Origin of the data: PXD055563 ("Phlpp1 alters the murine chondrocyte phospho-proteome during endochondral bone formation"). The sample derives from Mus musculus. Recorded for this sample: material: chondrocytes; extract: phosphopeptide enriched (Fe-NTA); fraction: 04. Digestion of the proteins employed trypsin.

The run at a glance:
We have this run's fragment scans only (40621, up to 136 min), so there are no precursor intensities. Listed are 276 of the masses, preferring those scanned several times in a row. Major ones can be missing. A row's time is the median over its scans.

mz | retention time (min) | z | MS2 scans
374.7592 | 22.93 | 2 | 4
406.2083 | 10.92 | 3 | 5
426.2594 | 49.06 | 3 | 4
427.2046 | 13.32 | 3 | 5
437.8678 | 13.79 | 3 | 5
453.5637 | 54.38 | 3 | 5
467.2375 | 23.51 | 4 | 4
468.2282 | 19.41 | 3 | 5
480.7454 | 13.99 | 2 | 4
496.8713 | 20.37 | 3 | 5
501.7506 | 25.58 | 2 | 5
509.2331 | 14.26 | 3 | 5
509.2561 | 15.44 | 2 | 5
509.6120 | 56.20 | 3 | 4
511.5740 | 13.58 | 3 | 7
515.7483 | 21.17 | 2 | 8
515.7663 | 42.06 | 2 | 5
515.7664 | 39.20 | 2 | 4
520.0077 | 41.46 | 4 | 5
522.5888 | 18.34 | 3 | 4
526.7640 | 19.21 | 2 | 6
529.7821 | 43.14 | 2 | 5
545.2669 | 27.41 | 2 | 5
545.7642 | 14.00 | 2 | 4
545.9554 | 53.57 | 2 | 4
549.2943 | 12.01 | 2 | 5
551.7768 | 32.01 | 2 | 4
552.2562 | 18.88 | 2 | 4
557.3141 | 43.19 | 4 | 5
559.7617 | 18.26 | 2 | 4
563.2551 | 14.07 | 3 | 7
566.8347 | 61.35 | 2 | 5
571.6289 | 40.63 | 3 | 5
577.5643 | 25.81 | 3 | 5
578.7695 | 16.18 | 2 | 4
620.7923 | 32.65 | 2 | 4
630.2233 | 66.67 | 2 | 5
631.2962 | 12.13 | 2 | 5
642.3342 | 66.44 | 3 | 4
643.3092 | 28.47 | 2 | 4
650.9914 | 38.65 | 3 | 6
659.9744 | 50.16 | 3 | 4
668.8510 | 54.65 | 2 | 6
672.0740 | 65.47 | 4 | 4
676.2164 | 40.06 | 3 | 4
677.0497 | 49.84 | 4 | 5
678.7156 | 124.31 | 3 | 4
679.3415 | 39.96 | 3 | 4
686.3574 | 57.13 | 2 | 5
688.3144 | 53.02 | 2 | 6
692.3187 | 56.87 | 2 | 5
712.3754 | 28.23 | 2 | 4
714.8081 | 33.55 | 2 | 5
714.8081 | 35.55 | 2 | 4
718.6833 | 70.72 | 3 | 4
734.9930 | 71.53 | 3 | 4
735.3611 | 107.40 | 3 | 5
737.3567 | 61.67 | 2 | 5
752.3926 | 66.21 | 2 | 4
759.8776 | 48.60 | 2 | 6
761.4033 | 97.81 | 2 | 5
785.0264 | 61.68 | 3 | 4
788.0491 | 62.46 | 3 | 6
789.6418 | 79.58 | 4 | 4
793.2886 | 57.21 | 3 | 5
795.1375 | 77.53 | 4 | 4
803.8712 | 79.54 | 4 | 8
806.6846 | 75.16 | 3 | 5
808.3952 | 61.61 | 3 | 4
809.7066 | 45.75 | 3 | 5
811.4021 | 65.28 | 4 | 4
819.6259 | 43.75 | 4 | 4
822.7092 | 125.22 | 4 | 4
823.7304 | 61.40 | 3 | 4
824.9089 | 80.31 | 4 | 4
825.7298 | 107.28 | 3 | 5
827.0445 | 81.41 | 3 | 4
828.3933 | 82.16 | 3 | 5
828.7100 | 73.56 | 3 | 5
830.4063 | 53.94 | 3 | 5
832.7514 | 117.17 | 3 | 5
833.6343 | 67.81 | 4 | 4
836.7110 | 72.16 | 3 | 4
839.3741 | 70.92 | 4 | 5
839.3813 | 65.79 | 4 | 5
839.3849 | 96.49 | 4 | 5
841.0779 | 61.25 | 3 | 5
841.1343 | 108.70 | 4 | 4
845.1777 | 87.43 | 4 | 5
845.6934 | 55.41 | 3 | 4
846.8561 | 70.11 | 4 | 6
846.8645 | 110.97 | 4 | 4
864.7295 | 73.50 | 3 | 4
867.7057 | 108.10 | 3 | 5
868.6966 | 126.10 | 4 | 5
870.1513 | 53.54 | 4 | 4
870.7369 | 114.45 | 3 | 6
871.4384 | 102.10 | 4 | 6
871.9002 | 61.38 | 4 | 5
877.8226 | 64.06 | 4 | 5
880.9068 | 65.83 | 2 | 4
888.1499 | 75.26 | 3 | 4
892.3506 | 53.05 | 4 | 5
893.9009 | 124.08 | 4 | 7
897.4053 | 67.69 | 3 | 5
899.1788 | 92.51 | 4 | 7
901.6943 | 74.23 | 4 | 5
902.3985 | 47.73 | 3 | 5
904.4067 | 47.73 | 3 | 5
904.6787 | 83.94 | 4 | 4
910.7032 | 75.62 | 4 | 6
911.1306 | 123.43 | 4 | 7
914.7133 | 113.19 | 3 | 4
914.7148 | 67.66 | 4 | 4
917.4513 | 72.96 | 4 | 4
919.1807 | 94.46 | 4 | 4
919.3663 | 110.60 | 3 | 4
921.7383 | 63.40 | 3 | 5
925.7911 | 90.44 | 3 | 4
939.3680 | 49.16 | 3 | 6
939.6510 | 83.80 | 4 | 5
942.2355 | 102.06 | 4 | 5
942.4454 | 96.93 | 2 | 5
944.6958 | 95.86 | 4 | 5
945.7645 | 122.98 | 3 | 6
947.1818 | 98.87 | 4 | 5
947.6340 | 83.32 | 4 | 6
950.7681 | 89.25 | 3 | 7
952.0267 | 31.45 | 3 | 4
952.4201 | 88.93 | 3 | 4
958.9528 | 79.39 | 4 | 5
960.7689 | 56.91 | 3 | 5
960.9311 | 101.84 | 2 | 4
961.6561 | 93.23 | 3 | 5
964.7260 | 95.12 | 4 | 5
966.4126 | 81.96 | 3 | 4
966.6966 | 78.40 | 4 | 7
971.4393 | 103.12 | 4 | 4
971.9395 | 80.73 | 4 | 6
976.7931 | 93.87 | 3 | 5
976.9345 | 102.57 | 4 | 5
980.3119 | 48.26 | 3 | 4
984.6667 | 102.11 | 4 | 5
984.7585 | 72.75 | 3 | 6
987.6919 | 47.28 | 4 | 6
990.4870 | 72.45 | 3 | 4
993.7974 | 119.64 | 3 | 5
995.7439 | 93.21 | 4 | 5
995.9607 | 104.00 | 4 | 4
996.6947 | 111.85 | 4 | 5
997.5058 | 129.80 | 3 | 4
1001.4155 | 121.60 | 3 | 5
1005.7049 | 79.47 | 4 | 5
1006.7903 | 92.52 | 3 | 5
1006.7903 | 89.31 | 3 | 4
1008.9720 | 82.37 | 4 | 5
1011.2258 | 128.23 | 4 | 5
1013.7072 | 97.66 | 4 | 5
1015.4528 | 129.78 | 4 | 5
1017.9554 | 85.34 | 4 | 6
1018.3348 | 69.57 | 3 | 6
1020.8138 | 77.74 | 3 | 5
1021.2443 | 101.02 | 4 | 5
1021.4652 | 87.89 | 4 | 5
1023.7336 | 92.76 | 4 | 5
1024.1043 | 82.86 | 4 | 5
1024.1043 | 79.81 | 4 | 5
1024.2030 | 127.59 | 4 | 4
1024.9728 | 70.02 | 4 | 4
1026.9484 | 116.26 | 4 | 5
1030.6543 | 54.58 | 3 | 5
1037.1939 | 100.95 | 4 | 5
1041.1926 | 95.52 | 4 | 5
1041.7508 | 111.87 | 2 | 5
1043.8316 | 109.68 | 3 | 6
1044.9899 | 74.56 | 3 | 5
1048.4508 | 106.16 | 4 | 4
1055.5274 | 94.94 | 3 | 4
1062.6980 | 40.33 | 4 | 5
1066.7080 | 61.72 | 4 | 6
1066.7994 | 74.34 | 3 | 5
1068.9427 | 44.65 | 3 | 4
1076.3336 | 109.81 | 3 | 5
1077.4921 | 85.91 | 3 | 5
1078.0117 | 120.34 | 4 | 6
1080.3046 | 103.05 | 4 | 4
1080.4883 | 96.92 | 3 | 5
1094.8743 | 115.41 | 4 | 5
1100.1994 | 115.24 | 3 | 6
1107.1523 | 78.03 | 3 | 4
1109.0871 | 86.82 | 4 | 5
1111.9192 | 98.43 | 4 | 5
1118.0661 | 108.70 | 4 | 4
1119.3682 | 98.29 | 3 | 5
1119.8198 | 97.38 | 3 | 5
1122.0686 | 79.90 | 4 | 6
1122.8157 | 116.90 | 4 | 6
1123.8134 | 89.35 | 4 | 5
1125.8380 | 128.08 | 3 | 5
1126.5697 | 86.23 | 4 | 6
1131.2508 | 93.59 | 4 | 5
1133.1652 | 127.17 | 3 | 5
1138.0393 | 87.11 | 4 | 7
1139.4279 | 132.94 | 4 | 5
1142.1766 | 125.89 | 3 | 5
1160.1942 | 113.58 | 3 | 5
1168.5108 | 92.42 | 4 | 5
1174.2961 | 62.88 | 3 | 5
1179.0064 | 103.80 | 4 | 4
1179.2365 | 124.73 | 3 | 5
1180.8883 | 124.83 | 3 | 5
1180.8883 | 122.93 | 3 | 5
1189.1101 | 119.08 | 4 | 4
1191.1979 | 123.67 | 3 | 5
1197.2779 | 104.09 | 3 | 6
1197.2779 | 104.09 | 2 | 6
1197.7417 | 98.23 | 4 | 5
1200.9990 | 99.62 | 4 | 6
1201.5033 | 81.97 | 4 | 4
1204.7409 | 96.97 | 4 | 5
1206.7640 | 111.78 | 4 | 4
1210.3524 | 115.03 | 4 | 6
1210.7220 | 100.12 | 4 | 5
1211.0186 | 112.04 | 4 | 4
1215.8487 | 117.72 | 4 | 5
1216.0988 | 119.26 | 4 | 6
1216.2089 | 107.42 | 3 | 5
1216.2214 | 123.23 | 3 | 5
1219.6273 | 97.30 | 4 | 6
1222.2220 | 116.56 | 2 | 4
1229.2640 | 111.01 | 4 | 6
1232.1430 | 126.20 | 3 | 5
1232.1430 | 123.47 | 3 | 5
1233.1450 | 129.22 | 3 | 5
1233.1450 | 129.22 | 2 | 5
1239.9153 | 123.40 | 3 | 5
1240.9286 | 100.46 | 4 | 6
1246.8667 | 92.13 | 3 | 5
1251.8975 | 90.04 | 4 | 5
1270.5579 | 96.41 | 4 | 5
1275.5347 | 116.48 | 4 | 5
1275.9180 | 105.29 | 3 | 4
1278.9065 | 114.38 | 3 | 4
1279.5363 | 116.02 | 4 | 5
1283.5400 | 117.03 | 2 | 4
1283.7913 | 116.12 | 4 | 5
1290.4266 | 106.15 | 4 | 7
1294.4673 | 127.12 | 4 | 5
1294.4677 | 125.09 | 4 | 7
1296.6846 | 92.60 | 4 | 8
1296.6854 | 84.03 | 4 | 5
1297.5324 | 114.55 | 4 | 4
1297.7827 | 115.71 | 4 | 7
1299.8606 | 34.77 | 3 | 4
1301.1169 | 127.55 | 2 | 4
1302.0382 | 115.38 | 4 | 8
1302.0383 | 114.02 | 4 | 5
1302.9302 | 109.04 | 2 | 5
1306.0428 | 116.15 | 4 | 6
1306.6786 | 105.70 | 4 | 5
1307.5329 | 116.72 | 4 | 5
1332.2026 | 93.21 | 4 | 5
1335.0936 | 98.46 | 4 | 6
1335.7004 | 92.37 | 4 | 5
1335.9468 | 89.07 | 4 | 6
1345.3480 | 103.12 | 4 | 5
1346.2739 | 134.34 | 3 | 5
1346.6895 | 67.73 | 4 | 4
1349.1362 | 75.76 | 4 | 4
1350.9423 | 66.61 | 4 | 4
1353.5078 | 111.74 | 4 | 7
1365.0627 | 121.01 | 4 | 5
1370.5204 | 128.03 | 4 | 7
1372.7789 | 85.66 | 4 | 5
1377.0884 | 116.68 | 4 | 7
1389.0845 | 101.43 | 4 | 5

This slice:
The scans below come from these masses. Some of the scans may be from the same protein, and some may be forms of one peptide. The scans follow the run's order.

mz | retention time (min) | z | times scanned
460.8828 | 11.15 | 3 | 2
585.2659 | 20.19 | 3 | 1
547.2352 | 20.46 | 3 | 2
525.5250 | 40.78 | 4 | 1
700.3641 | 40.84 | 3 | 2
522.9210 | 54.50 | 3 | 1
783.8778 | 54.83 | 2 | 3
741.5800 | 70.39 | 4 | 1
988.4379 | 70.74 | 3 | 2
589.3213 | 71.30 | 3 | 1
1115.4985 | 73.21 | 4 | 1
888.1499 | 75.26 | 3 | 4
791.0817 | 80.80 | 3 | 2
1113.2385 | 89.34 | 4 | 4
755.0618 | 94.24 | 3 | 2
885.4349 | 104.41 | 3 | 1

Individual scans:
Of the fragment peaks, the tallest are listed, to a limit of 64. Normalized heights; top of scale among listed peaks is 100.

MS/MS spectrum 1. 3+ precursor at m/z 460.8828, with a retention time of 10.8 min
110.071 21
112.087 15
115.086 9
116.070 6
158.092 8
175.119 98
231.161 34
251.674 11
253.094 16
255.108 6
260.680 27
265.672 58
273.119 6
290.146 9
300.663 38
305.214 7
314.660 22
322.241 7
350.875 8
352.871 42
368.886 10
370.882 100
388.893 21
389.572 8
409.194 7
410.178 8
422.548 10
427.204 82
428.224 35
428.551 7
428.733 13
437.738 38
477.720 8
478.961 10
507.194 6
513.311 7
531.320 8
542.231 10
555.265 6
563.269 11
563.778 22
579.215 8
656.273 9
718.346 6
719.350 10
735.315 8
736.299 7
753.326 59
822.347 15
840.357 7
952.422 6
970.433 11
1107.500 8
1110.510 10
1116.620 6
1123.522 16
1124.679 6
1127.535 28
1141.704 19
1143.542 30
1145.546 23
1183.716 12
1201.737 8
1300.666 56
Peptide: [TMTpro]-RS[Phospho]PNDHDR
Confidence in the match: confident, 99%
Protein: Mitogen-activated protein kinase kinase kinase 20 (Map3k20, Q9ESL4)
Annotated peaks:
y1: 175.12
y2: 290.15
y3: 427.20
y4: 542.23
y5: 656.27
y6: 753.33
b1^2: 231.16
b2^2: 314.66
b5^2: 477.72
y1-NH3: 158.09
y2-NH3: 273.12
y3-H2O: 409.19
y3-NH3: 410.18
y6-H2O: 735.32
y6-NH3: 736.30
y7-H3PO4: 822.35
b2-H3PO4^2: 265.67
b5-H3PO4^2: 428.73
precursor-H3PO4^3: 428.22
internal DH: 253.09
internal PNDHD: 579.22
Imm-H: 110.07
Imm-R-NH3: 112.09
intact tag: 305.21

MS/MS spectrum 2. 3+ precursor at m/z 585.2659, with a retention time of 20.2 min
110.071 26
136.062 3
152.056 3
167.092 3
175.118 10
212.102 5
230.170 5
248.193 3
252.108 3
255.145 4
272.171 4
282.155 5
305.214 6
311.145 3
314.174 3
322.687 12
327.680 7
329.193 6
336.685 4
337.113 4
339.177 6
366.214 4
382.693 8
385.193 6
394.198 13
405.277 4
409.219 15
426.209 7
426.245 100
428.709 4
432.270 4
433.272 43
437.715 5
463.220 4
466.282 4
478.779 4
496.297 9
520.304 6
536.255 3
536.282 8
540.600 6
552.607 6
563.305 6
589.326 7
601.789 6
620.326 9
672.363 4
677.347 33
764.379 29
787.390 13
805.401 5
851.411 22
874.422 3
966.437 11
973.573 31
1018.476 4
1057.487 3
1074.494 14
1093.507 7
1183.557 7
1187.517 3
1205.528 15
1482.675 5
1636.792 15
Peptide: [TMTpro]-QSS[Phospho]TDSSGGHPGPR
Confidence in the match: fairly confident, 85%
Other contenders: [TMTpro]-QSST[Phospho]DSSGGHPGPR (doubtful, 10%)
Too few site-determining ions to place the modification firmly.
Protein: WW domain-containing transcription regulator protein 1 (Wwtr1, Q9EPK5)
Annotated peaks, assuming the first:
y1: 175.12
y2: 272.17
y3: 329.19
y4: 426.25
y5: 563.31
y5^2: 282.16
y6: 620.33
y7: 677.35
y7^2: 339.18
y8: 764.38
y8^2: 382.69
y9: 851.41
y9^2: 426.21
y10: 966.44
b1: 433.27
b2: 520.30
y2-NH3: 255.15
y4-NH3: 409.22
b3-H3PO4: 589.33
b5-H3PO4: 805.40
b9-H3PO4: 1093.51
a1: 405.28
precursor-H3PO4^3: 552.61
internal GGH: 252.11
Imm-H: 110.07
intact tag: 305.21

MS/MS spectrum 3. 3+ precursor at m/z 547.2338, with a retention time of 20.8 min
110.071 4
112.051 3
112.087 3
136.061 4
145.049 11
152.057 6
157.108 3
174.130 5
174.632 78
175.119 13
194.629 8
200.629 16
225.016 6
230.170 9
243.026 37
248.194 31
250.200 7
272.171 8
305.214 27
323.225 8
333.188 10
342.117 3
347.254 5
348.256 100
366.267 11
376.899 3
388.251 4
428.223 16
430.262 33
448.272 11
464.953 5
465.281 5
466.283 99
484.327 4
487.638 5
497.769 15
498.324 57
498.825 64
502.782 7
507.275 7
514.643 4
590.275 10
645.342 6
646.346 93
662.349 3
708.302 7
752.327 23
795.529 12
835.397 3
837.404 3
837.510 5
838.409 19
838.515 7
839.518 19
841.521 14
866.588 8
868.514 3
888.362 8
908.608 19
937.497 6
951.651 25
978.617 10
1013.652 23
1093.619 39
Peptide: [TMTpro]-FY[Phospho]GY[Phospho]DNLQR
Confidence in the match: fairly confident, 90%
Protein: Homeobox protein Hox-D8 (Hoxd8, P23463)
Annotated peaks:
y1: 175.12
y5: 645.34
y6: 888.36
b3: 752.33
y1-H2O: 157.11
Imm-R-NH3: 112.09
intact tag: 305.21

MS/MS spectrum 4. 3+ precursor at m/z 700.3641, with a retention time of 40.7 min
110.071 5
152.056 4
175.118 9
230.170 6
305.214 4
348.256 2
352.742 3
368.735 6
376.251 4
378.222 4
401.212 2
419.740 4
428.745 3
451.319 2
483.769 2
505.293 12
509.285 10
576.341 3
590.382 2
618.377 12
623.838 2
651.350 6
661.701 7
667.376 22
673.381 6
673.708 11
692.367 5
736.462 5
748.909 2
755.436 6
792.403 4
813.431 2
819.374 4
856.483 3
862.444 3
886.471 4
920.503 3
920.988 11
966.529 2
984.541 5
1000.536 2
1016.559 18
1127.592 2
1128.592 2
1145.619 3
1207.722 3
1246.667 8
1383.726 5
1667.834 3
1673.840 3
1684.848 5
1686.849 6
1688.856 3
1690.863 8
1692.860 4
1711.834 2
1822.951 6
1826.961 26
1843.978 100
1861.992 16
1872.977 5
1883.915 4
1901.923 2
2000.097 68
Peptide: [TMTpro]-AEIHTQPS[Phospho]DK[TMTpro]ER
Confidence in the match: confident, 99%
Protein: Uncharacterized protein (Q8BR82)
Annotated peaks:
y1: 175.12
y3: 736.46
y3^2: 368.74
b1: 376.25
b2: 505.29
b3: 618.38
b4: 755.44
b4^2: 378.22
b5: 856.48
b5^2: 428.75
b6: 984.54
y5-H3PO4: 920.50
y6-H3PO4^2: 509.29
y7-H3PO4: 1145.62
y8-H3PO4: 1246.67
y8-H3PO4^2: 623.84
y9-H3PO4: 1383.73
y9-H3PO4^2: 692.37
y10-H3PO4^2: 748.91
y11-H3PO4^2: 813.43
b5-H2O^2: 419.74
b6-H2O: 966.53
b6-H2O^2: 483.77
a1: 348.26
a3: 590.38
Imm-H: 110.07
intact tag: 305.21

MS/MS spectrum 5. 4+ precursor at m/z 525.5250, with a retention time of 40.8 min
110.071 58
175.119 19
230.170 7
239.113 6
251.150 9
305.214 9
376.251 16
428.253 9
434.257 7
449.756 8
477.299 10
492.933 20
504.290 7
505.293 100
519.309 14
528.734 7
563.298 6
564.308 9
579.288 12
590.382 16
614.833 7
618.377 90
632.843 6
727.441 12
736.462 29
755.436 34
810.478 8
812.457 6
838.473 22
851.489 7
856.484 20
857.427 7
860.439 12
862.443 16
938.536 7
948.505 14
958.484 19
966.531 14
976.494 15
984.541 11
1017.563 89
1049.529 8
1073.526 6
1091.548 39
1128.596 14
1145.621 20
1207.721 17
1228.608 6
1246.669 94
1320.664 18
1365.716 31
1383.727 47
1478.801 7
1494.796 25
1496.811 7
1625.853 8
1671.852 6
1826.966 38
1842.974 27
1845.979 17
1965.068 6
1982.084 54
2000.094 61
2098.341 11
The same neutral mass as scan 4, in a different charge state and at about the same time. The peaks in common include that scan's b1, b2, b3, b4, b5, b6, y1 and y3.
Peptide: [TMTpro]-AEIHTQPS[Phospho]DK[TMTpro]ER
Confidence in the match: confident, 99%
Protein: Uncharacterized protein (Q8BR82)
Annotated peaks:
y1: 175.12
y3: 736.46
y4: 851.49
b1: 376.25
b2: 505.29
b3: 618.38
b4: 755.44
b5: 856.48
b6: 984.54
y6-H3PO4: 1017.56
y7-H3PO4: 1145.62
y8-H3PO4: 1246.67
y9-H3PO4: 1383.73
y10-H3PO4: 1496.81
y11-H3PO4: 1625.85
b5-H2O: 838.47
b6-H2O: 966.53
a2: 477.30
a3: 590.38
a4: 727.44
internal HT: 239.11
internal IH: 251.15
Imm-H: 110.07
intact tag: 305.21

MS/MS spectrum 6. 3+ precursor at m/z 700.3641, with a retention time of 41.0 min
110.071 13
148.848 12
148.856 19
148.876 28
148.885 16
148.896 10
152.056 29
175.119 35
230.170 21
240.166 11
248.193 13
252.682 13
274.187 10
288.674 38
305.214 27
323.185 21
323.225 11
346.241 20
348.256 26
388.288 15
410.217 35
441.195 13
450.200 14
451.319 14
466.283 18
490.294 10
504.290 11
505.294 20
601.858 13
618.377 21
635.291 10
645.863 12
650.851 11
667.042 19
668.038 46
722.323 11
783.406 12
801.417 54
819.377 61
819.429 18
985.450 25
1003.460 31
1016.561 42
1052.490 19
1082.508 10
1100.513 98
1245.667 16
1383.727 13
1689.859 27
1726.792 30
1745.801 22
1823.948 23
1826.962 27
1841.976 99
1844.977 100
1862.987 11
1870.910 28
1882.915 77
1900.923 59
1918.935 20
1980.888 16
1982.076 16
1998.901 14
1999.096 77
Same precursor as scan 4 and at about the same time. A modification may sit on another residue here, which would move the fragments between the two sites. The peaks in common include scan 4's b2, b3 and y1.
Peptide: [TMTpro]-AEIHT[Phospho]QPSDK[TMTpro]ER
Confidence in the match: leaning, 75%
Other contenders: [TMTpro]-AEIHTQPS[Phospho]DK[TMTpro]ER (doubtful, 15%)
Too few site-determining ions to place the modification firmly.
Protein: Uncharacterized protein (Q8BR82)
Annotated peaks, assuming the first:
y1: 175.12
b2: 505.29
b3: 618.38
y9-H3PO4: 1383.73
b11-H3PO4: 1826.96
a1: 348.26
Imm-H: 110.07
intact tag: 305.21

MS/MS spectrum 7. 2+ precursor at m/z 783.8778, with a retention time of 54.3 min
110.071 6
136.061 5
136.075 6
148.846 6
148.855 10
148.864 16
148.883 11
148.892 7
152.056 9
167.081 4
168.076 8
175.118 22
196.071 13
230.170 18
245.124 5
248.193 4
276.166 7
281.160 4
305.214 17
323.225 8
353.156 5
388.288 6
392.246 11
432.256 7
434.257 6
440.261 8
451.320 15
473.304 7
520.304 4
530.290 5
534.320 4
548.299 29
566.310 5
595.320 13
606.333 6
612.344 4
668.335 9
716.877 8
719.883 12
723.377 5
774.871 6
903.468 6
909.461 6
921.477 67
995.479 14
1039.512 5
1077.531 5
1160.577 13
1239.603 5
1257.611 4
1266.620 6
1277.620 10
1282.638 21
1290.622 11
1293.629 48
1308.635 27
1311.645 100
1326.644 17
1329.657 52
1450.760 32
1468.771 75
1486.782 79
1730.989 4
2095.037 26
Peptide: [TMTpro]-SSS[Phospho]PTQYGLSR
Confidence in the match: fairly confident, 85%
Other contenders: [TMTpro]-SS[Phospho]SPTQYGLSR (doubtful, 10%)
Too few site-determining ions to place the modification firmly.
Protein: Mitogen-activated protein kinase kinase kinase 20 (Map3k20, Q9ESL4)
Annotated peaks, assuming the first:
y1: 175.12
y4: 432.26
y5: 595.32
y6: 723.38
y8: 921.48
b1: 392.25
y2-NH3: 245.12
y8-H2O: 903.47
y10-H3PO4: 1077.53
b3-H3PO4: 548.30
precursor-H2O^2: 774.87
Imm-Y: 136.08
intact tag: 305.21

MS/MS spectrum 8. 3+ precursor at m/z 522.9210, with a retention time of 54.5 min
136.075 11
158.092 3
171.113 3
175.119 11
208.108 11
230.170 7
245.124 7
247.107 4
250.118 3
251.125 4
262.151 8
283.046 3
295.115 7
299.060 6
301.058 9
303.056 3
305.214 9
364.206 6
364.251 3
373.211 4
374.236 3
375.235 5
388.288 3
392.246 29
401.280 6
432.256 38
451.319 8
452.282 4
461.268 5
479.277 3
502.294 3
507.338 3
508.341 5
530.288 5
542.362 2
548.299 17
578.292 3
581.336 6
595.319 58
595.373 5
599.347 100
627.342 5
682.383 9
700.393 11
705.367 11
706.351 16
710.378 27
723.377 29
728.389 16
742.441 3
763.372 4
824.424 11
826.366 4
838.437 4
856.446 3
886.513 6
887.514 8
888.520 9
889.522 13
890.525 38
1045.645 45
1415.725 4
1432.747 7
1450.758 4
Same neutral mass as scan 7, in a different charge state and at about the same time. The peaks in common include that scan's b1, y1, y4, y5 and y6.
Peptide: [TMTpro]-SSS[Phospho]PTQYGLSR
Confidence in the match: confident, 98%
Protein: Mitogen-activated protein kinase kinase kinase 20 (Map3k20, Q9ESL4)
Annotated peaks:
y1: 175.12
y2: 262.15
y3: 375.24
y4: 432.26
y5: 595.32
y6: 723.38
y7: 824.42
b1: 392.25
b2: 479.28
y1-NH3: 158.09
y2-NH3: 245.12
y5-NH3: 578.29
y6-H2O: 705.37
y6-NH3: 706.35
b2-H2O: 461.27
b3-H3PO4: 548.30
b5-H2O: 826.37
a1: 364.25
Imm-Y: 136.08
intact tag: 305.21

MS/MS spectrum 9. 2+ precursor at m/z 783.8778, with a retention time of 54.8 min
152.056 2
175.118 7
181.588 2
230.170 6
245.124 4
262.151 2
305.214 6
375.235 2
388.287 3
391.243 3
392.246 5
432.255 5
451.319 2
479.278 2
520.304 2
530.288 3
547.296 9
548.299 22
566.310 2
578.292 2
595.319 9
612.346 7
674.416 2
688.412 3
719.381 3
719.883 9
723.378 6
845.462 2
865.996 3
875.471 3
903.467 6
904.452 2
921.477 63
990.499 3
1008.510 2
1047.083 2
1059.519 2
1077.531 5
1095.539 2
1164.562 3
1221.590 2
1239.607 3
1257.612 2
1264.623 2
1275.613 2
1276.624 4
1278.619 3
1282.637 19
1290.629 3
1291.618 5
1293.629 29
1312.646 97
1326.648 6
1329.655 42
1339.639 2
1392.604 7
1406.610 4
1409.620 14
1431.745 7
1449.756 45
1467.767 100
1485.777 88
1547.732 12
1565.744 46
The same precursor as scan 7. The peaks in common include scan 7's b1, y1, y4, y5, y6 and y8.
Peptide: [TMTpro]-SSS[Phospho]PTQYGLSR
Confidence in the match: fairly confident, 95%
Protein: Mitogen-activated protein kinase kinase kinase 20 (Map3k20, Q9ESL4)
Annotated peaks:
y1: 175.12
y2: 262.15
y3: 375.24
y4: 432.26
y5: 595.32
y6: 723.38
y8: 921.48
b1: 392.25
b2: 479.28
y2-NH3: 245.12
y5-NH3: 578.29
y8-H2O: 903.47
y8-NH3: 904.45
y9-H3PO4: 990.50
y10-H3PO4: 1077.53
b3-H3PO4: 548.30
intact tag: 305.21

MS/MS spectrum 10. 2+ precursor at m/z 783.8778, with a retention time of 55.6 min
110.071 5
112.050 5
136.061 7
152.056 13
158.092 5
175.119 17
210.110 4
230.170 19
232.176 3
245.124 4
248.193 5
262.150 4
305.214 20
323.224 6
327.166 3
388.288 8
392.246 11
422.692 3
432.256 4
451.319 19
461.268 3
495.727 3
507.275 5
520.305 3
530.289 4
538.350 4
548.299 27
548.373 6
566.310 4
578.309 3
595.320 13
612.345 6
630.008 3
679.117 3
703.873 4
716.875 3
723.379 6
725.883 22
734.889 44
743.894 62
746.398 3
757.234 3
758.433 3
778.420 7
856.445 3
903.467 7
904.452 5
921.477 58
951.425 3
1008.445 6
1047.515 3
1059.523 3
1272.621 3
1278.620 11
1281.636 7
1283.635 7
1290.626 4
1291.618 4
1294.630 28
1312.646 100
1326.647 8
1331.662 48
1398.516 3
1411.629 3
The same precursor as scan 7. Recurring here: that scan's b1, y1, y4, y5, y6 and y8.
Peptide: [TMTpro]-SSS[Phospho]PTQYGLSR
Confidence in the match: fairly confident, 85%
Other contenders: [TMTpro]-SS[Phospho]SPTQYGLSR (doubtful, 10%)
Too few site-determining ions to place the modification firmly.
Protein: Mitogen-activated protein kinase kinase kinase 20 (Map3k20, Q9ESL4)
Annotated peaks, assuming the first:
y1: 175.12
y2: 262.15
y4: 432.26
y5: 595.32
y6: 723.38
y8: 921.48
b1: 392.25
y1-NH3: 158.09
y2-NH3: 245.12
y8-H2O: 903.47
y8-NH3: 904.45
b2-H2O: 461.27
b3-H3PO4: 548.30
b5-H3PO4: 746.40
precursor-H3PO4^2: 734.89
internal PTQ: 327.17
intact tag: 305.21

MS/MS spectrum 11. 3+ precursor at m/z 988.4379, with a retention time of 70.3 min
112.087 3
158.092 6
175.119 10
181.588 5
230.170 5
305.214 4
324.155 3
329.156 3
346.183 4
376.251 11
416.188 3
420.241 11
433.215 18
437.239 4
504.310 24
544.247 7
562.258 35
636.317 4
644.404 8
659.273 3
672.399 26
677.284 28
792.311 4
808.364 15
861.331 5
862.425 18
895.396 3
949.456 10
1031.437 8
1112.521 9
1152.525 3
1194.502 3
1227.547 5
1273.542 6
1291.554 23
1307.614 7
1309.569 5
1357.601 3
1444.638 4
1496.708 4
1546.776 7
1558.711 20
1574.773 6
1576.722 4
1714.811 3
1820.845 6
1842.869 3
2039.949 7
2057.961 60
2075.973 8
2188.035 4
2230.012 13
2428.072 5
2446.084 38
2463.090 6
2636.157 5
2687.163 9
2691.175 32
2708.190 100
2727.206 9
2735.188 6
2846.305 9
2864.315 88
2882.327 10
Peptide: [TMTpro]-DSEGDSQGARPGLPYGLS[Phospho]DDESGGGR
Confidence in the match: confident, 99%
Protein: Zinc finger protein 513 (Znf513, Q6PD29)
Annotated peaks:
y1: 175.12
y4: 346.18
y5: 433.22
y6: 562.26
y7: 677.28
y8: 792.31
b1: 420.24
b3: 636.32
b5: 808.36
b6: 895.40
b10: 1307.61
b13: 1574.77
b22^2: 1309.57
y1-NH3: 158.09
y4-NH3: 329.16
y5-NH3: 416.19
y6-H2O: 544.25
y7-H2O: 659.27
y9-H3PO4: 861.33
y11-H3PO4: 1031.44
y12-H3PO4: 1194.50
y13-H3PO4: 1291.55
y16-H3PO4: 1558.71
y17-H3PO4: 1714.81
y19-H3PO4: 1842.87
y21-H3PO4: 2057.96
y23-H3PO4: 2230.01
y25-H3PO4: 2446.08
a13: 1546.78
Imm-R-NH3: 112.09
intact tag: 305.21

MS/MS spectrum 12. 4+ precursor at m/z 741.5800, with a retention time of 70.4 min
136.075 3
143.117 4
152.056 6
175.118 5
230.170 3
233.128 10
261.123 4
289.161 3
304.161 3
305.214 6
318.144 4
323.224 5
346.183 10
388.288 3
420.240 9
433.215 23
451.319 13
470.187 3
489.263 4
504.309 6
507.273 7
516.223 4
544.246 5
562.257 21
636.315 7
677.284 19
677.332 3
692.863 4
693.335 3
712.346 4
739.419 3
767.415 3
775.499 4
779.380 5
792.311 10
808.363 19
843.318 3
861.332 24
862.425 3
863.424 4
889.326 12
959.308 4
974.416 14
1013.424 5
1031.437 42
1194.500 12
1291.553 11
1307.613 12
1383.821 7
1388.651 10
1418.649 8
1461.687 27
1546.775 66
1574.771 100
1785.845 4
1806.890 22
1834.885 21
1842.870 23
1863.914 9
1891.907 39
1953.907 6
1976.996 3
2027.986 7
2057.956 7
The same neutral mass as scan 11, at another charge and at about the same time. Shared peaks include that scan's b10, b13, y1, y4, y5, y6, y7 and y8.
Peptide: [TMTpro]-DSEGDSQGARPGLPYGLS[Phospho]DDESGGGR
Confidence in the match: confident, 99%
Protein: Zinc finger protein 513 (Znf513, Q6PD29)
Annotated peaks:
y1: 175.12
y3: 289.16
y4: 346.18
y5: 433.22
y6: 562.26
y7: 677.28
y8: 792.31
y9: 959.31
b1: 420.24
b2: 507.27
b3: 636.32
b4: 693.34
b5: 808.36
b10: 1307.61
b12: 1461.69
b13: 1574.77
b15: 1834.89
b16: 1891.91
y6-H2O: 544.25
y9-H3PO4: 861.33
y10-H3PO4: 974.42
y11-H3PO4: 1031.44
y11-H3PO4^2: 516.22
y12-H3PO4: 1194.50
y13-H3PO4: 1291.55
y18-H3PO4: 1785.85
y19-H3PO4: 1842.87
y21-H3PO4: 2057.96
b2-H2O: 489.26
b13-NH3^2: 779.38
a13: 1546.78
a15: 1806.89
a16: 1863.91
internal PY-CO: 233.13
internal PY: 261.12
internal PYG: 318.14
Imm-Y: 136.08
intact tag: 305.21

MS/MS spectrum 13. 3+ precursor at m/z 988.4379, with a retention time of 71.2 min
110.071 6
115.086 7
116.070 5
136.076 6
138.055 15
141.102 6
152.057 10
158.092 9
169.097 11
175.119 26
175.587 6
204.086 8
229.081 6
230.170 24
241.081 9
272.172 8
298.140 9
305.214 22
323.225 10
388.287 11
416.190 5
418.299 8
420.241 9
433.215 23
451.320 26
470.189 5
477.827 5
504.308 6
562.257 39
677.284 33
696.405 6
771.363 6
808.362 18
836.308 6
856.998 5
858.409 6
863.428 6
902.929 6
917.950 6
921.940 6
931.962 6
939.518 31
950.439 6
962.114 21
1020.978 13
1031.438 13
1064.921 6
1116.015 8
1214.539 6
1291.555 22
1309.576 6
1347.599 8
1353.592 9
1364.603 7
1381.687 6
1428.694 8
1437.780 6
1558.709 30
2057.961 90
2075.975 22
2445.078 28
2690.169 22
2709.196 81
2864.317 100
Same precursor as scan 11. The peaks in common include scan 11's b1, b5, y1, y5, y6 and y7.
Peptide: [TMTpro]-DSEGDSQGARPGLPYGLS[Phospho]DDESGGGR
Confidence in the match: fairly confident, 90%
Protein: Zinc finger protein 513 (Znf513, Q6PD29)
Annotated peaks:
y1: 175.12
y5: 433.22
y6: 562.26
y7: 677.28
b1: 420.24
b5: 808.36
b15^2: 917.95
y1-NH3: 158.09
y5-NH3: 416.19
y11-H3PO4: 1031.44
y13-H3PO4: 1291.56
y16-H3PO4: 1558.71
y19-H3PO4^2: 921.94
y21-H3PO4: 2057.96
Imm-Y: 136.08
intact tag: 305.21

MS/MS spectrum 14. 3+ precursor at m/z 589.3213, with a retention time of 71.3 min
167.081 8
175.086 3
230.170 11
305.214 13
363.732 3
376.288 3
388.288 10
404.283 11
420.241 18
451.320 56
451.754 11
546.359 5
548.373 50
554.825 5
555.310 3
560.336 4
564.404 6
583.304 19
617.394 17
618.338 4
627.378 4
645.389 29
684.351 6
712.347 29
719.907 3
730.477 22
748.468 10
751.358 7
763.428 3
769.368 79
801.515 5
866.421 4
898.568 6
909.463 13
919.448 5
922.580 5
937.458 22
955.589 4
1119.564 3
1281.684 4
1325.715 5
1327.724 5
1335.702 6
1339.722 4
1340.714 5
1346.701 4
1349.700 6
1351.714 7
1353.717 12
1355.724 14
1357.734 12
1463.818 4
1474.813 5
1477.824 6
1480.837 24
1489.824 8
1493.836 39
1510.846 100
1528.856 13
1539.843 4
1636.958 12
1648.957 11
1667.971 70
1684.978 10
Peptide: [TMTpro]-DFSRLQS[Phospho]PK[TMTpro]
Confidence in the match: tentative, 60%
Protein: Disintegrin and metalloproteinase domain-containing protein 17 (Adam17, Q9Z0F8), if the peptide is right
Annotated peaks:
y1: 451.32
y2: 548.37
y8: 1346.70
b1: 420.24
y3-H3PO4: 617.39
intact tag: 305.21

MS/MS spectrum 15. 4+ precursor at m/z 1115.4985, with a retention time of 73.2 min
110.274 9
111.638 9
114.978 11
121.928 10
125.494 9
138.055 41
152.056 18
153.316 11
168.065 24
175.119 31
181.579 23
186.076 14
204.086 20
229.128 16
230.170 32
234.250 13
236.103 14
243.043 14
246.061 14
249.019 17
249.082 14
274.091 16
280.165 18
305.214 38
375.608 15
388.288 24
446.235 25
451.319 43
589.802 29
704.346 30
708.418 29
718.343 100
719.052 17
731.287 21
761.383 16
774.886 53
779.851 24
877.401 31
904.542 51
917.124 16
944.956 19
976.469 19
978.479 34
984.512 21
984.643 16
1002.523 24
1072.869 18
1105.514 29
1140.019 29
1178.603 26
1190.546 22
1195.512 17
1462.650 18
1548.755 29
Peptide: [TMTpro]-SRDAEDLSPC[Carbamidomethyl]LPSSSQEDTAVPSS[Phospho]PGPSDEVSNTEAEAR
Confidence in the match: leaning, 65%
Other contenders: [TMTpro]-SRDAEDLSPC[Carbamidomethyl]LPSSSQEDTAVPS[Phospho]SPGPSDEVSNTEAEAR (doubtful, 15%)
Too few site-determining ions to place the modification firmly.
Protein: Gamma-tubulin complex component 6 (Tubgcp6, G5E8P0), if the peptide is right
Annotated peaks, assuming the first:
y1: 175.12
y4: 446.24
y8: 877.40
y9: 976.47
y10: 1105.51
y15^2: 779.85
b6: 978.48
b8: 1178.60
b8^2: 589.80
b10^2: 718.34
b11: 1548.76
b11^2: 774.89
b18^2: 1140.02
b19^2: 1190.55
y2-NH3: 229.13
b15-H2O^2: 944.96
intact tag: 305.21

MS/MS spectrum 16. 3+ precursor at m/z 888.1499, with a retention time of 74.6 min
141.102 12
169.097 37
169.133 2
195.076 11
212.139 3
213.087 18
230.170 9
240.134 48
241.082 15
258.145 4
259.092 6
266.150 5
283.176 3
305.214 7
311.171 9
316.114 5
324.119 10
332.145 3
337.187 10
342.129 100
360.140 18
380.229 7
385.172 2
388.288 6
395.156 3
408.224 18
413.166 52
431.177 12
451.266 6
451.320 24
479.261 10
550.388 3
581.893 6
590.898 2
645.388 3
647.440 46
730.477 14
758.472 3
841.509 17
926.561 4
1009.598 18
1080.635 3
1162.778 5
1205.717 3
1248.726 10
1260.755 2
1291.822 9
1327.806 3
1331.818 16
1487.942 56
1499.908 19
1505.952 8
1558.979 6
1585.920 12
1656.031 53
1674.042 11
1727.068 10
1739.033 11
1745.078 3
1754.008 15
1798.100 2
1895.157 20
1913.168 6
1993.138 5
Peptide: [Acetyl]-SETAPAAPAAPAPVEK[TMTpro]T[Phospho]PVK[TMTpro]
Confidence in the match: confident, 99%
Protein: Histone H1.3 (H1-3, P43277)
Annotated peaks:
y1: 451.32
y2: 550.39
y3: 647.44
y5: 1260.76
y8: 1585.92
y10: 1754.01
y13: 1993.14
b2: 259.09
b3: 360.14
b4: 431.18
y4-H3PO4: 730.48
y5-H3PO4: 1162.78
y5-H3PO4^2: 581.89
y6-H3PO4: 1291.82
y8-H3PO4: 1487.94
y9-H3PO4: 1558.98
y10-H3PO4: 1656.03
y11-H3PO4: 1727.07
y12-H3PO4: 1798.10
y13-H3PO4: 1895.16
b2-H2O: 241.08
b3-H2O: 342.13
b4-H2O: 413.17
a3: 332.15
internal AP-CO: 141.10
internal AP: 169.10
internal APA: 240.13
internal PAP: 266.15
internal APAA: 311.17
internal PAAP: 337.19
internal PAAPA: 408.22
internal PAAPAA: 479.26
internal PVEK[TMTpro]: 758.47
internal PAPVEK[TMTpro]: 926.56
intact tag: 305.21

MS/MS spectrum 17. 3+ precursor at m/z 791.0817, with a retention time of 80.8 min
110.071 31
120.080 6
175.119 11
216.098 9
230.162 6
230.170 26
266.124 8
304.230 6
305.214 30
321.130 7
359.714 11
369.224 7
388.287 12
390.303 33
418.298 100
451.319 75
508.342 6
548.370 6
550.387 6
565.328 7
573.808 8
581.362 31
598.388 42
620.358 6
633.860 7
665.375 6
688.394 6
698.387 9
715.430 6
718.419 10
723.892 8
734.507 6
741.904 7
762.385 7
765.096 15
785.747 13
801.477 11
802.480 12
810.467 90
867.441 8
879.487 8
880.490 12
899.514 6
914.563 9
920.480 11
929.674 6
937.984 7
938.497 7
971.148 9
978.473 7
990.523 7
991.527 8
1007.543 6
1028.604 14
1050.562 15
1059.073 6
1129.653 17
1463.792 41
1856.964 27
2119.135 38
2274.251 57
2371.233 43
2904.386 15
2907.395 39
Peptide: [TMTpro]-LPQSALNTHQS[Phospho]PDFK[TMTpro]
Confidence in the match: confident, 99%
Protein: Mitogen-activated protein kinase kinase kinase 20 (Map3k20, Q9ESL4)
Annotated peaks:
y1: 451.32
y2: 598.39
y4: 810.47
b1: 418.30
b5: 801.48
b6: 914.56
b7: 1028.60
b8: 1129.65
b9^2: 633.86
y2-NH3: 581.36
y5-H3PO4: 879.49
y6-H3PO4: 1007.54
b11-H3PO4: 1463.79
a1: 390.30
precursor: 2371.23
internal QS: 216.10
internal HQ: 266.12
Imm-H: 110.07
Imm-F: 120.08
intact tag: 305.21

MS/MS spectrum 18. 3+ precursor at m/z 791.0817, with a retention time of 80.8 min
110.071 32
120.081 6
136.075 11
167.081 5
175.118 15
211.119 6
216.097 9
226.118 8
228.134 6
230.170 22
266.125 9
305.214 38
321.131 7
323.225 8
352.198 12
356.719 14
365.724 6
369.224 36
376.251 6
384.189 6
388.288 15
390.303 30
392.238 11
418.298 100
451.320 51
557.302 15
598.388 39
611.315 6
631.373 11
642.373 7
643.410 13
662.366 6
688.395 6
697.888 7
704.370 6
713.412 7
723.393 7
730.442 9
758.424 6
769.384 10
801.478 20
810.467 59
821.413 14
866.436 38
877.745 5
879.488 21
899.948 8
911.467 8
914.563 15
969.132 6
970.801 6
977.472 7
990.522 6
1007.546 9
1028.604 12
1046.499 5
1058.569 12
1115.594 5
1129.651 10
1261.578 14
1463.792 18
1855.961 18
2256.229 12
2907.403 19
The same precursor as scan 17 and at about the same time. The peaks in common include that scan's b1, b5, b6, b7, b8, y1, y2 and y4.
Peptide: [TMTpro]-LPQSALNTHQS[Phospho]PDFK[TMTpro]
Confidence in the match: confident, 99%
Protein: Mitogen-activated protein kinase kinase kinase 20 (Map3k20, Q9ESL4)
Annotated peaks:
y1: 451.32
y2: 598.39
y3: 713.41
y4: 810.47
y5: 977.47
b1: 418.30
b3: 643.41
b4: 730.44
b5: 801.48
b6: 914.56
b7: 1028.60
b8: 1129.65
b10^2: 697.89
y5-H3PO4: 879.49
y6-H3PO4: 1007.55
y14-H3PO4: 1855.96
b11-H3PO4: 1463.79
a1: 390.30
precursor-H3PO4^3: 758.42
internal QS: 216.10
internal PQ: 226.12
internal LN: 228.13
internal HQ: 266.13
internal PQSA: 384.19
internal PQSALN: 611.32
Imm-H: 110.07
Imm-F: 120.08
intact tag: 305.21

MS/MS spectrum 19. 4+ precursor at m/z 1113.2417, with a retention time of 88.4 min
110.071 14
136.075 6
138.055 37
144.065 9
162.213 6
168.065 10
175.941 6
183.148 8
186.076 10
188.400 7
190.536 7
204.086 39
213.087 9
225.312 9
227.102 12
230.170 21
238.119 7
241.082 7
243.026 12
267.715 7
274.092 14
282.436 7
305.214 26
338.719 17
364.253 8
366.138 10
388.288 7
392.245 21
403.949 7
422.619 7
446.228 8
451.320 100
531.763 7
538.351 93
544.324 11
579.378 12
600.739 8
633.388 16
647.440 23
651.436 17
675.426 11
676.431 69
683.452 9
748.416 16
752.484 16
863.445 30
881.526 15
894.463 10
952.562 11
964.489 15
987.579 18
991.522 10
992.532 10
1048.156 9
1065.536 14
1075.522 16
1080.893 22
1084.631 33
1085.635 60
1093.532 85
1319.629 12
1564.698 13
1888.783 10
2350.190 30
Peptide: [TMTpro]-SLQDDTEPENGS[Phospho]DIS[Phospho]SAENEQTEADQATAAETLSK[TMTpro]
Confidence in the match: doubtful, 15%
Other contenders: [TMTpro]-SLQDDTEPENGS[Phospho]DISS[Phospho]AENEQTEADQATAAETLSK[TMTpro] (doubtful, 15%); [TMTpro]-SLQDDTEPENGSDIS[Phospho]S[Phospho]AENEQTEADQATAAETLSK[TMTpro] (doubtful, 10%); [TMTpro]-SLQDDTEPENGS[Phospho]DISSAENEQTEADQAT[Phospho]AAETLSK[TMTpro] (doubtful, 10%)
Too few site-determining ions to place the modification firmly.
Protein: Brefeldin A-inhibited guanine nucleotide-exchange protein 1 (Arfgef1, G3X9K3), if the peptide is right
Annotated peaks, assuming the first:
y1: 451.32
y2: 538.35
y3: 651.44
y4: 752.48
y5: 881.53
y6: 952.56
b1: 392.25
b3: 633.39
b4: 748.42
b5: 863.45
b6: 964.49
b7: 1093.53
b9: 1319.63
b7-H2O: 1075.52
a1: 364.25
a7: 1065.54
intact tag: 305.21

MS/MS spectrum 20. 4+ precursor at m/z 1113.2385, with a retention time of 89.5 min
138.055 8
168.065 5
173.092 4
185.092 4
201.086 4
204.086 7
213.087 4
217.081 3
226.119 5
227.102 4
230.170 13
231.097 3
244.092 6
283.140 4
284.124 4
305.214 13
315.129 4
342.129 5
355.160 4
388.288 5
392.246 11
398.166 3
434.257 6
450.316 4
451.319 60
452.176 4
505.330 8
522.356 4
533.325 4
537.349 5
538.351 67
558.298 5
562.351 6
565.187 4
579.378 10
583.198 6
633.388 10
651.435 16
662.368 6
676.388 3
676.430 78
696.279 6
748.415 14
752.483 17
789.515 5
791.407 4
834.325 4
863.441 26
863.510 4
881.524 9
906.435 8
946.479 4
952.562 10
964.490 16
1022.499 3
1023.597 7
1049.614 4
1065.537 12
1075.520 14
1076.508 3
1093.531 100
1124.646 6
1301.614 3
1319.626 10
Peptide: [TMTpro]-SLQDDTEPENGS[Phospho]DIS[Phospho]SAENEQTEADQATAAETLSK[TMTpro]
Confidence in the match: doubtful, 25%
Other contenders: [TMTpro]-SLQDDTEPENGS[Phospho]DISS[Phospho]AENEQTEADQATAAETLSK[TMTpro] (doubtful, 20%); [TMTpro]-SLQDDTEPENGSDIS[Phospho]S[Phospho]AENEQTEADQATAAETLSK[TMTpro] (doubtful, 20%); [TMTpro]-SLQDDTEPENGS[Phospho]DISSAENEQT[Phospho]EADQATAAETLSK[TMTpro] (doubtful, 10%)
Too few site-determining ions to place the modification firmly.
Protein: Brefeldin A-inhibited guanine nucleotide-exchange protein 1 (Arfgef1, G3X9K3), if the peptide is right
Annotated peaks, assuming the first:
y1: 451.32
y2: 538.35
y3: 651.44
y4: 752.48
y5: 881.52
y6: 952.56
y7: 1023.60
y8: 1124.65
y10^2: 662.37
b1: 392.25
b2: 505.33
b3: 633.39
b4: 748.42
b5: 863.44
b6: 964.49
b7: 1093.53
b9: 1319.63
y5-H2O: 863.51
b6-H2O: 946.48
b7-H2O: 1075.52
b7-NH3: 1076.51
b9-H2O: 1301.61
a7: 1065.54
internal AT: 173.09
internal AE: 201.09
internal TE-H2O: 213.09
internal DT: 217.08
internal EP: 227.10
internal TE: 231.10
internal QD: 244.09
internal AEN: 315.13
internal PENG: 398.17
intact tag: 305.21

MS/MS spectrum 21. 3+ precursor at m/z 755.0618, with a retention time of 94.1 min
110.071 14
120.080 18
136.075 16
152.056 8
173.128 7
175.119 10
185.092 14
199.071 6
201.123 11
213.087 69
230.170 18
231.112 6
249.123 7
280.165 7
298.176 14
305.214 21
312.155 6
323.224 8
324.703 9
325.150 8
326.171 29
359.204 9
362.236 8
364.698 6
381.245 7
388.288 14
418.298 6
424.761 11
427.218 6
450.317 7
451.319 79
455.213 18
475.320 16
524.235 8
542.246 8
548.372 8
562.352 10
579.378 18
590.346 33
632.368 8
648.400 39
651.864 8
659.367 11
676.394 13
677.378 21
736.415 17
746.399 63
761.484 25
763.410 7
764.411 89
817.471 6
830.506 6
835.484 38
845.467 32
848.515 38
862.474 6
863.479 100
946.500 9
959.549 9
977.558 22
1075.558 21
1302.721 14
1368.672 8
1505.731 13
Peptide: [TMTpro]-GIDSSVPDIESLS[Phospho]QK[TMTpro]
Confidence in the match: confident, 99%
Protein: Remodeling and spacing factor 1 (Rsf1, E9PWW9)
Annotated peaks:
y1: 451.32
y2: 579.38
y5: 946.50
b1: 362.24
b2: 475.32
b3: 590.35
b4: 677.38
b5: 764.41
b6: 863.48
b8: 1075.56
y3-H3PO4: 648.40
y3-H3PO4^2: 324.70
y4-H3PO4: 761.48
y4-H3PO4^2: 381.25
y5-H3PO4: 848.52
y5-H3PO4^2: 424.76
y6-H3PO4: 977.56
y9-H3PO4: 1302.72
y9-H3PO4^2: 651.86
b4-H2O: 659.37
b5-H2O: 746.40
b6-H2O: 845.47
a3: 562.35
a5: 736.42
a6: 835.48
internal SL-CO: 173.13
internal PD-CO: 185.09
internal SL: 201.12
internal PD: 213.09
internal VPD: 312.16
internal PDI: 326.17
internal PDIE: 455.21
internal PDIES: 542.25
intact tag: 305.21

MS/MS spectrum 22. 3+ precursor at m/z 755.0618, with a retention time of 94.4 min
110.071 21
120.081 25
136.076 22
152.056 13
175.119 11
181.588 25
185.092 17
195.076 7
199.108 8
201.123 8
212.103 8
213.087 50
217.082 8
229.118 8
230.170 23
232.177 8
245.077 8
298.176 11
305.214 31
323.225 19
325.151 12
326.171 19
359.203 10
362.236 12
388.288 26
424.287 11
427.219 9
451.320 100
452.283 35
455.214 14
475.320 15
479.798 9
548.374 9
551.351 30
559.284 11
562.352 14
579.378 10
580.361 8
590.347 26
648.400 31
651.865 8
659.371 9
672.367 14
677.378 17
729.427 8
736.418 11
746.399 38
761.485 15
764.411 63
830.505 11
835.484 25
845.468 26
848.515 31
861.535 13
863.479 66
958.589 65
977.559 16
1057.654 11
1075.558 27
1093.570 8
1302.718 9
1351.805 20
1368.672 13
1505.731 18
The same precursor as scan 21 and at about the same time. The peaks in common include that scan's b2, b3, b4, b5, b6, b8, y1 and y2.
Peptide: [TMTpro]-GIDSSVPDIESLS[Phospho]QK[TMTpro]
Confidence in the match: confident, 98%
Protein: Remodeling and spacing factor 1 (Rsf1, E9PWW9)
Annotated peaks:
y1: 451.32
y2: 579.38
b1: 362.24
b2: 475.32
b3: 590.35
b4: 677.38
b5: 764.41
b6: 863.48
b8: 1075.56
y3-H3PO4: 648.40
y4-H3PO4: 761.49
y5-H3PO4: 848.52
y6-H3PO4: 977.56
y9-H3PO4: 1302.72
y9-H3PO4^2: 651.87
b4-H2O: 659.37
b5-H2O: 746.40
b6-H2O: 845.47
a3: 562.35
a5: 736.42
a6: 835.48
internal PD-CO: 185.09
internal SL: 201.12
internal PD: 213.09
internal ES: 217.08
internal ID: 229.12
internal PDI: 326.17
internal PDIE: 455.21
intact tag: 305.21

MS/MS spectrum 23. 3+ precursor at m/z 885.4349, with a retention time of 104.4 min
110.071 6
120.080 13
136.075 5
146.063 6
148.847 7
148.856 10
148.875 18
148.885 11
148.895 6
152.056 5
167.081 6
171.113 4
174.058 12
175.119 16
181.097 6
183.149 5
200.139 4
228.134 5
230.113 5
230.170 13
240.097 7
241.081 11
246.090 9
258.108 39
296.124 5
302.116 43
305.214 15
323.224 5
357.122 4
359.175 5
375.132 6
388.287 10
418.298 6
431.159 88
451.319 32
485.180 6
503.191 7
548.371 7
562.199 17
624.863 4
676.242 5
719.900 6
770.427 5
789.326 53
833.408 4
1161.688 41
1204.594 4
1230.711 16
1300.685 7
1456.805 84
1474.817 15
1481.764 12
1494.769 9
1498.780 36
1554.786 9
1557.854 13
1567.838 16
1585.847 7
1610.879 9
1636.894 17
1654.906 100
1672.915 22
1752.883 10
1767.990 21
Peptide: [Acetyl]-MQEMNLLPTPES[Phospho]PVTRQEK[TMTpro]
Confidence in the match: leaning, 70%
Other contenders: [Acetyl]-MQEMNLLPT[Phospho]PESPVTRQEK[TMTpro] (doubtful, 30%)
Too few site-determining ions to place the modification firmly.
Protein: 26S proteasome regulatory subunit 6A (Psmc3, O88685)
Annotated peaks, assuming the first:
y1: 451.32
y7: 1161.69
y10: 1554.79
y12: 1752.88
b1: 174.06
b2: 302.12
b3: 431.16
b4: 562.20
b5: 676.24
b6: 789.33
y8-H3PO4: 1230.71
y10-H3PO4: 1456.81
y11-H3PO4: 1557.85
y12-H3PO4: 1654.91
y13-H3PO4: 1767.99
a1: 146.06
internal NL-CO: 200.14
internal NL: 228.13
internal QE-CO: 230.11
internal QE-H2O: 240.10
internal MN: 246.09
internal QE: 258.11
internal EMN-H2O: 357.12
internal MNL: 359.18
internal EMN: 375.13
internal QEMN: 503.19
intact tag: 305.21

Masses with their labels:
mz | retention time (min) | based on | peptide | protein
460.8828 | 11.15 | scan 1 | [TMTpro]-RS[Phospho]PNDHDR | Map3k20
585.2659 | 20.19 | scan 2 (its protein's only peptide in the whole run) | [TMTpro]-QSS[Phospho]TDSSGGHPGPR (site uncertain) | Wwtr1 (rests on one peptide)
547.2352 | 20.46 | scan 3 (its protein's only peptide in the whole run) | [TMTpro]-FY[Phospho]GY[Phospho]DNLQR | Hoxd8 (rests on one peptide)
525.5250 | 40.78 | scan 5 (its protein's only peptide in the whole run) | [TMTpro]-AEIHTQPS[Phospho]DK[TMTpro]ER | Uncharacterized protein (Q8BR82) (rests on one peptide)
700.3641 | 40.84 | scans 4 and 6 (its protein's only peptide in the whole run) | [TMTpro]-AEIHTQPS[Phospho]DK[TMTpro]ER | Uncharacterized protein (Q8BR82) (rests on one peptide)
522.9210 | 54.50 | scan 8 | [TMTpro]-SSS[Phospho]PTQYGLSR | Map3k20
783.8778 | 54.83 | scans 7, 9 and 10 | [TMTpro]-SSS[Phospho]PTQYGLSR | Map3k20
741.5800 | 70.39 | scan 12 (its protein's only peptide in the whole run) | [TMTpro]-DSEGDSQGARPGLPYGLS[Phospho]DDESGGGR | Znf513 (rests on one peptide)
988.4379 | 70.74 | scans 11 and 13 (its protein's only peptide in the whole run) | [TMTpro]-DSEGDSQGARPGLPYGLS[Phospho]DDESGGGR | Znf513 (rests on one peptide)
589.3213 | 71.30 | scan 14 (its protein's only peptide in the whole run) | [TMTpro]-DFSRLQS[Phospho]PK[TMTpro] (uncertain) | Adam17, if the peptide is right (rests on one peptide)
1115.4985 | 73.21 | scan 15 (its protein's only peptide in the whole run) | [TMTpro]-SRDAEDLSPC[Carbamidomethyl]LPSSSQEDTAVPSS[Phospho]PGPSDEVSNTEAEAR (uncertain) | Tubgcp6, if the peptide is right (rests on one peptide)
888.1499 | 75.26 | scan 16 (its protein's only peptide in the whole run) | [Acetyl]-SETAPAAPAAPAPVEK[TMTpro]T[Phospho]PVK[TMTpro] | H1-3 (rests on one peptide)
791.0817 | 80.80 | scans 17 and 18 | [TMTpro]-LPQSALNTHQS[Phospho]PDFK[TMTpro] | Map3k20
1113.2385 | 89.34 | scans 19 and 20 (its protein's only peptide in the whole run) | [TMTpro]-SLQDDTEPENGS[Phospho]DIS[Phospho]SAENEQTEADQATAAETLSK[TMTpro] (only a guess) | Arfgef1, if the peptide is right (rests on one peptide)
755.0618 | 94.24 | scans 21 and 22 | [TMTpro]-GIDSSVPDIESLS[Phospho]QK[TMTpro] | Rsf1
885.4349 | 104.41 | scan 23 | [Acetyl]-MQEMNLLPTPES[Phospho]PVTRQEK[TMTpro] (site uncertain) | Psmc3

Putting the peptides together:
- Scans 1, 7, 8, 9, 10, 17 and 18: 3 peptides of Mitogen-activated protein kinase kinase kinase 20 (Map3k20, Q9ESL4). These scans cover residues 636-646 and 717-739 of its 802 residues.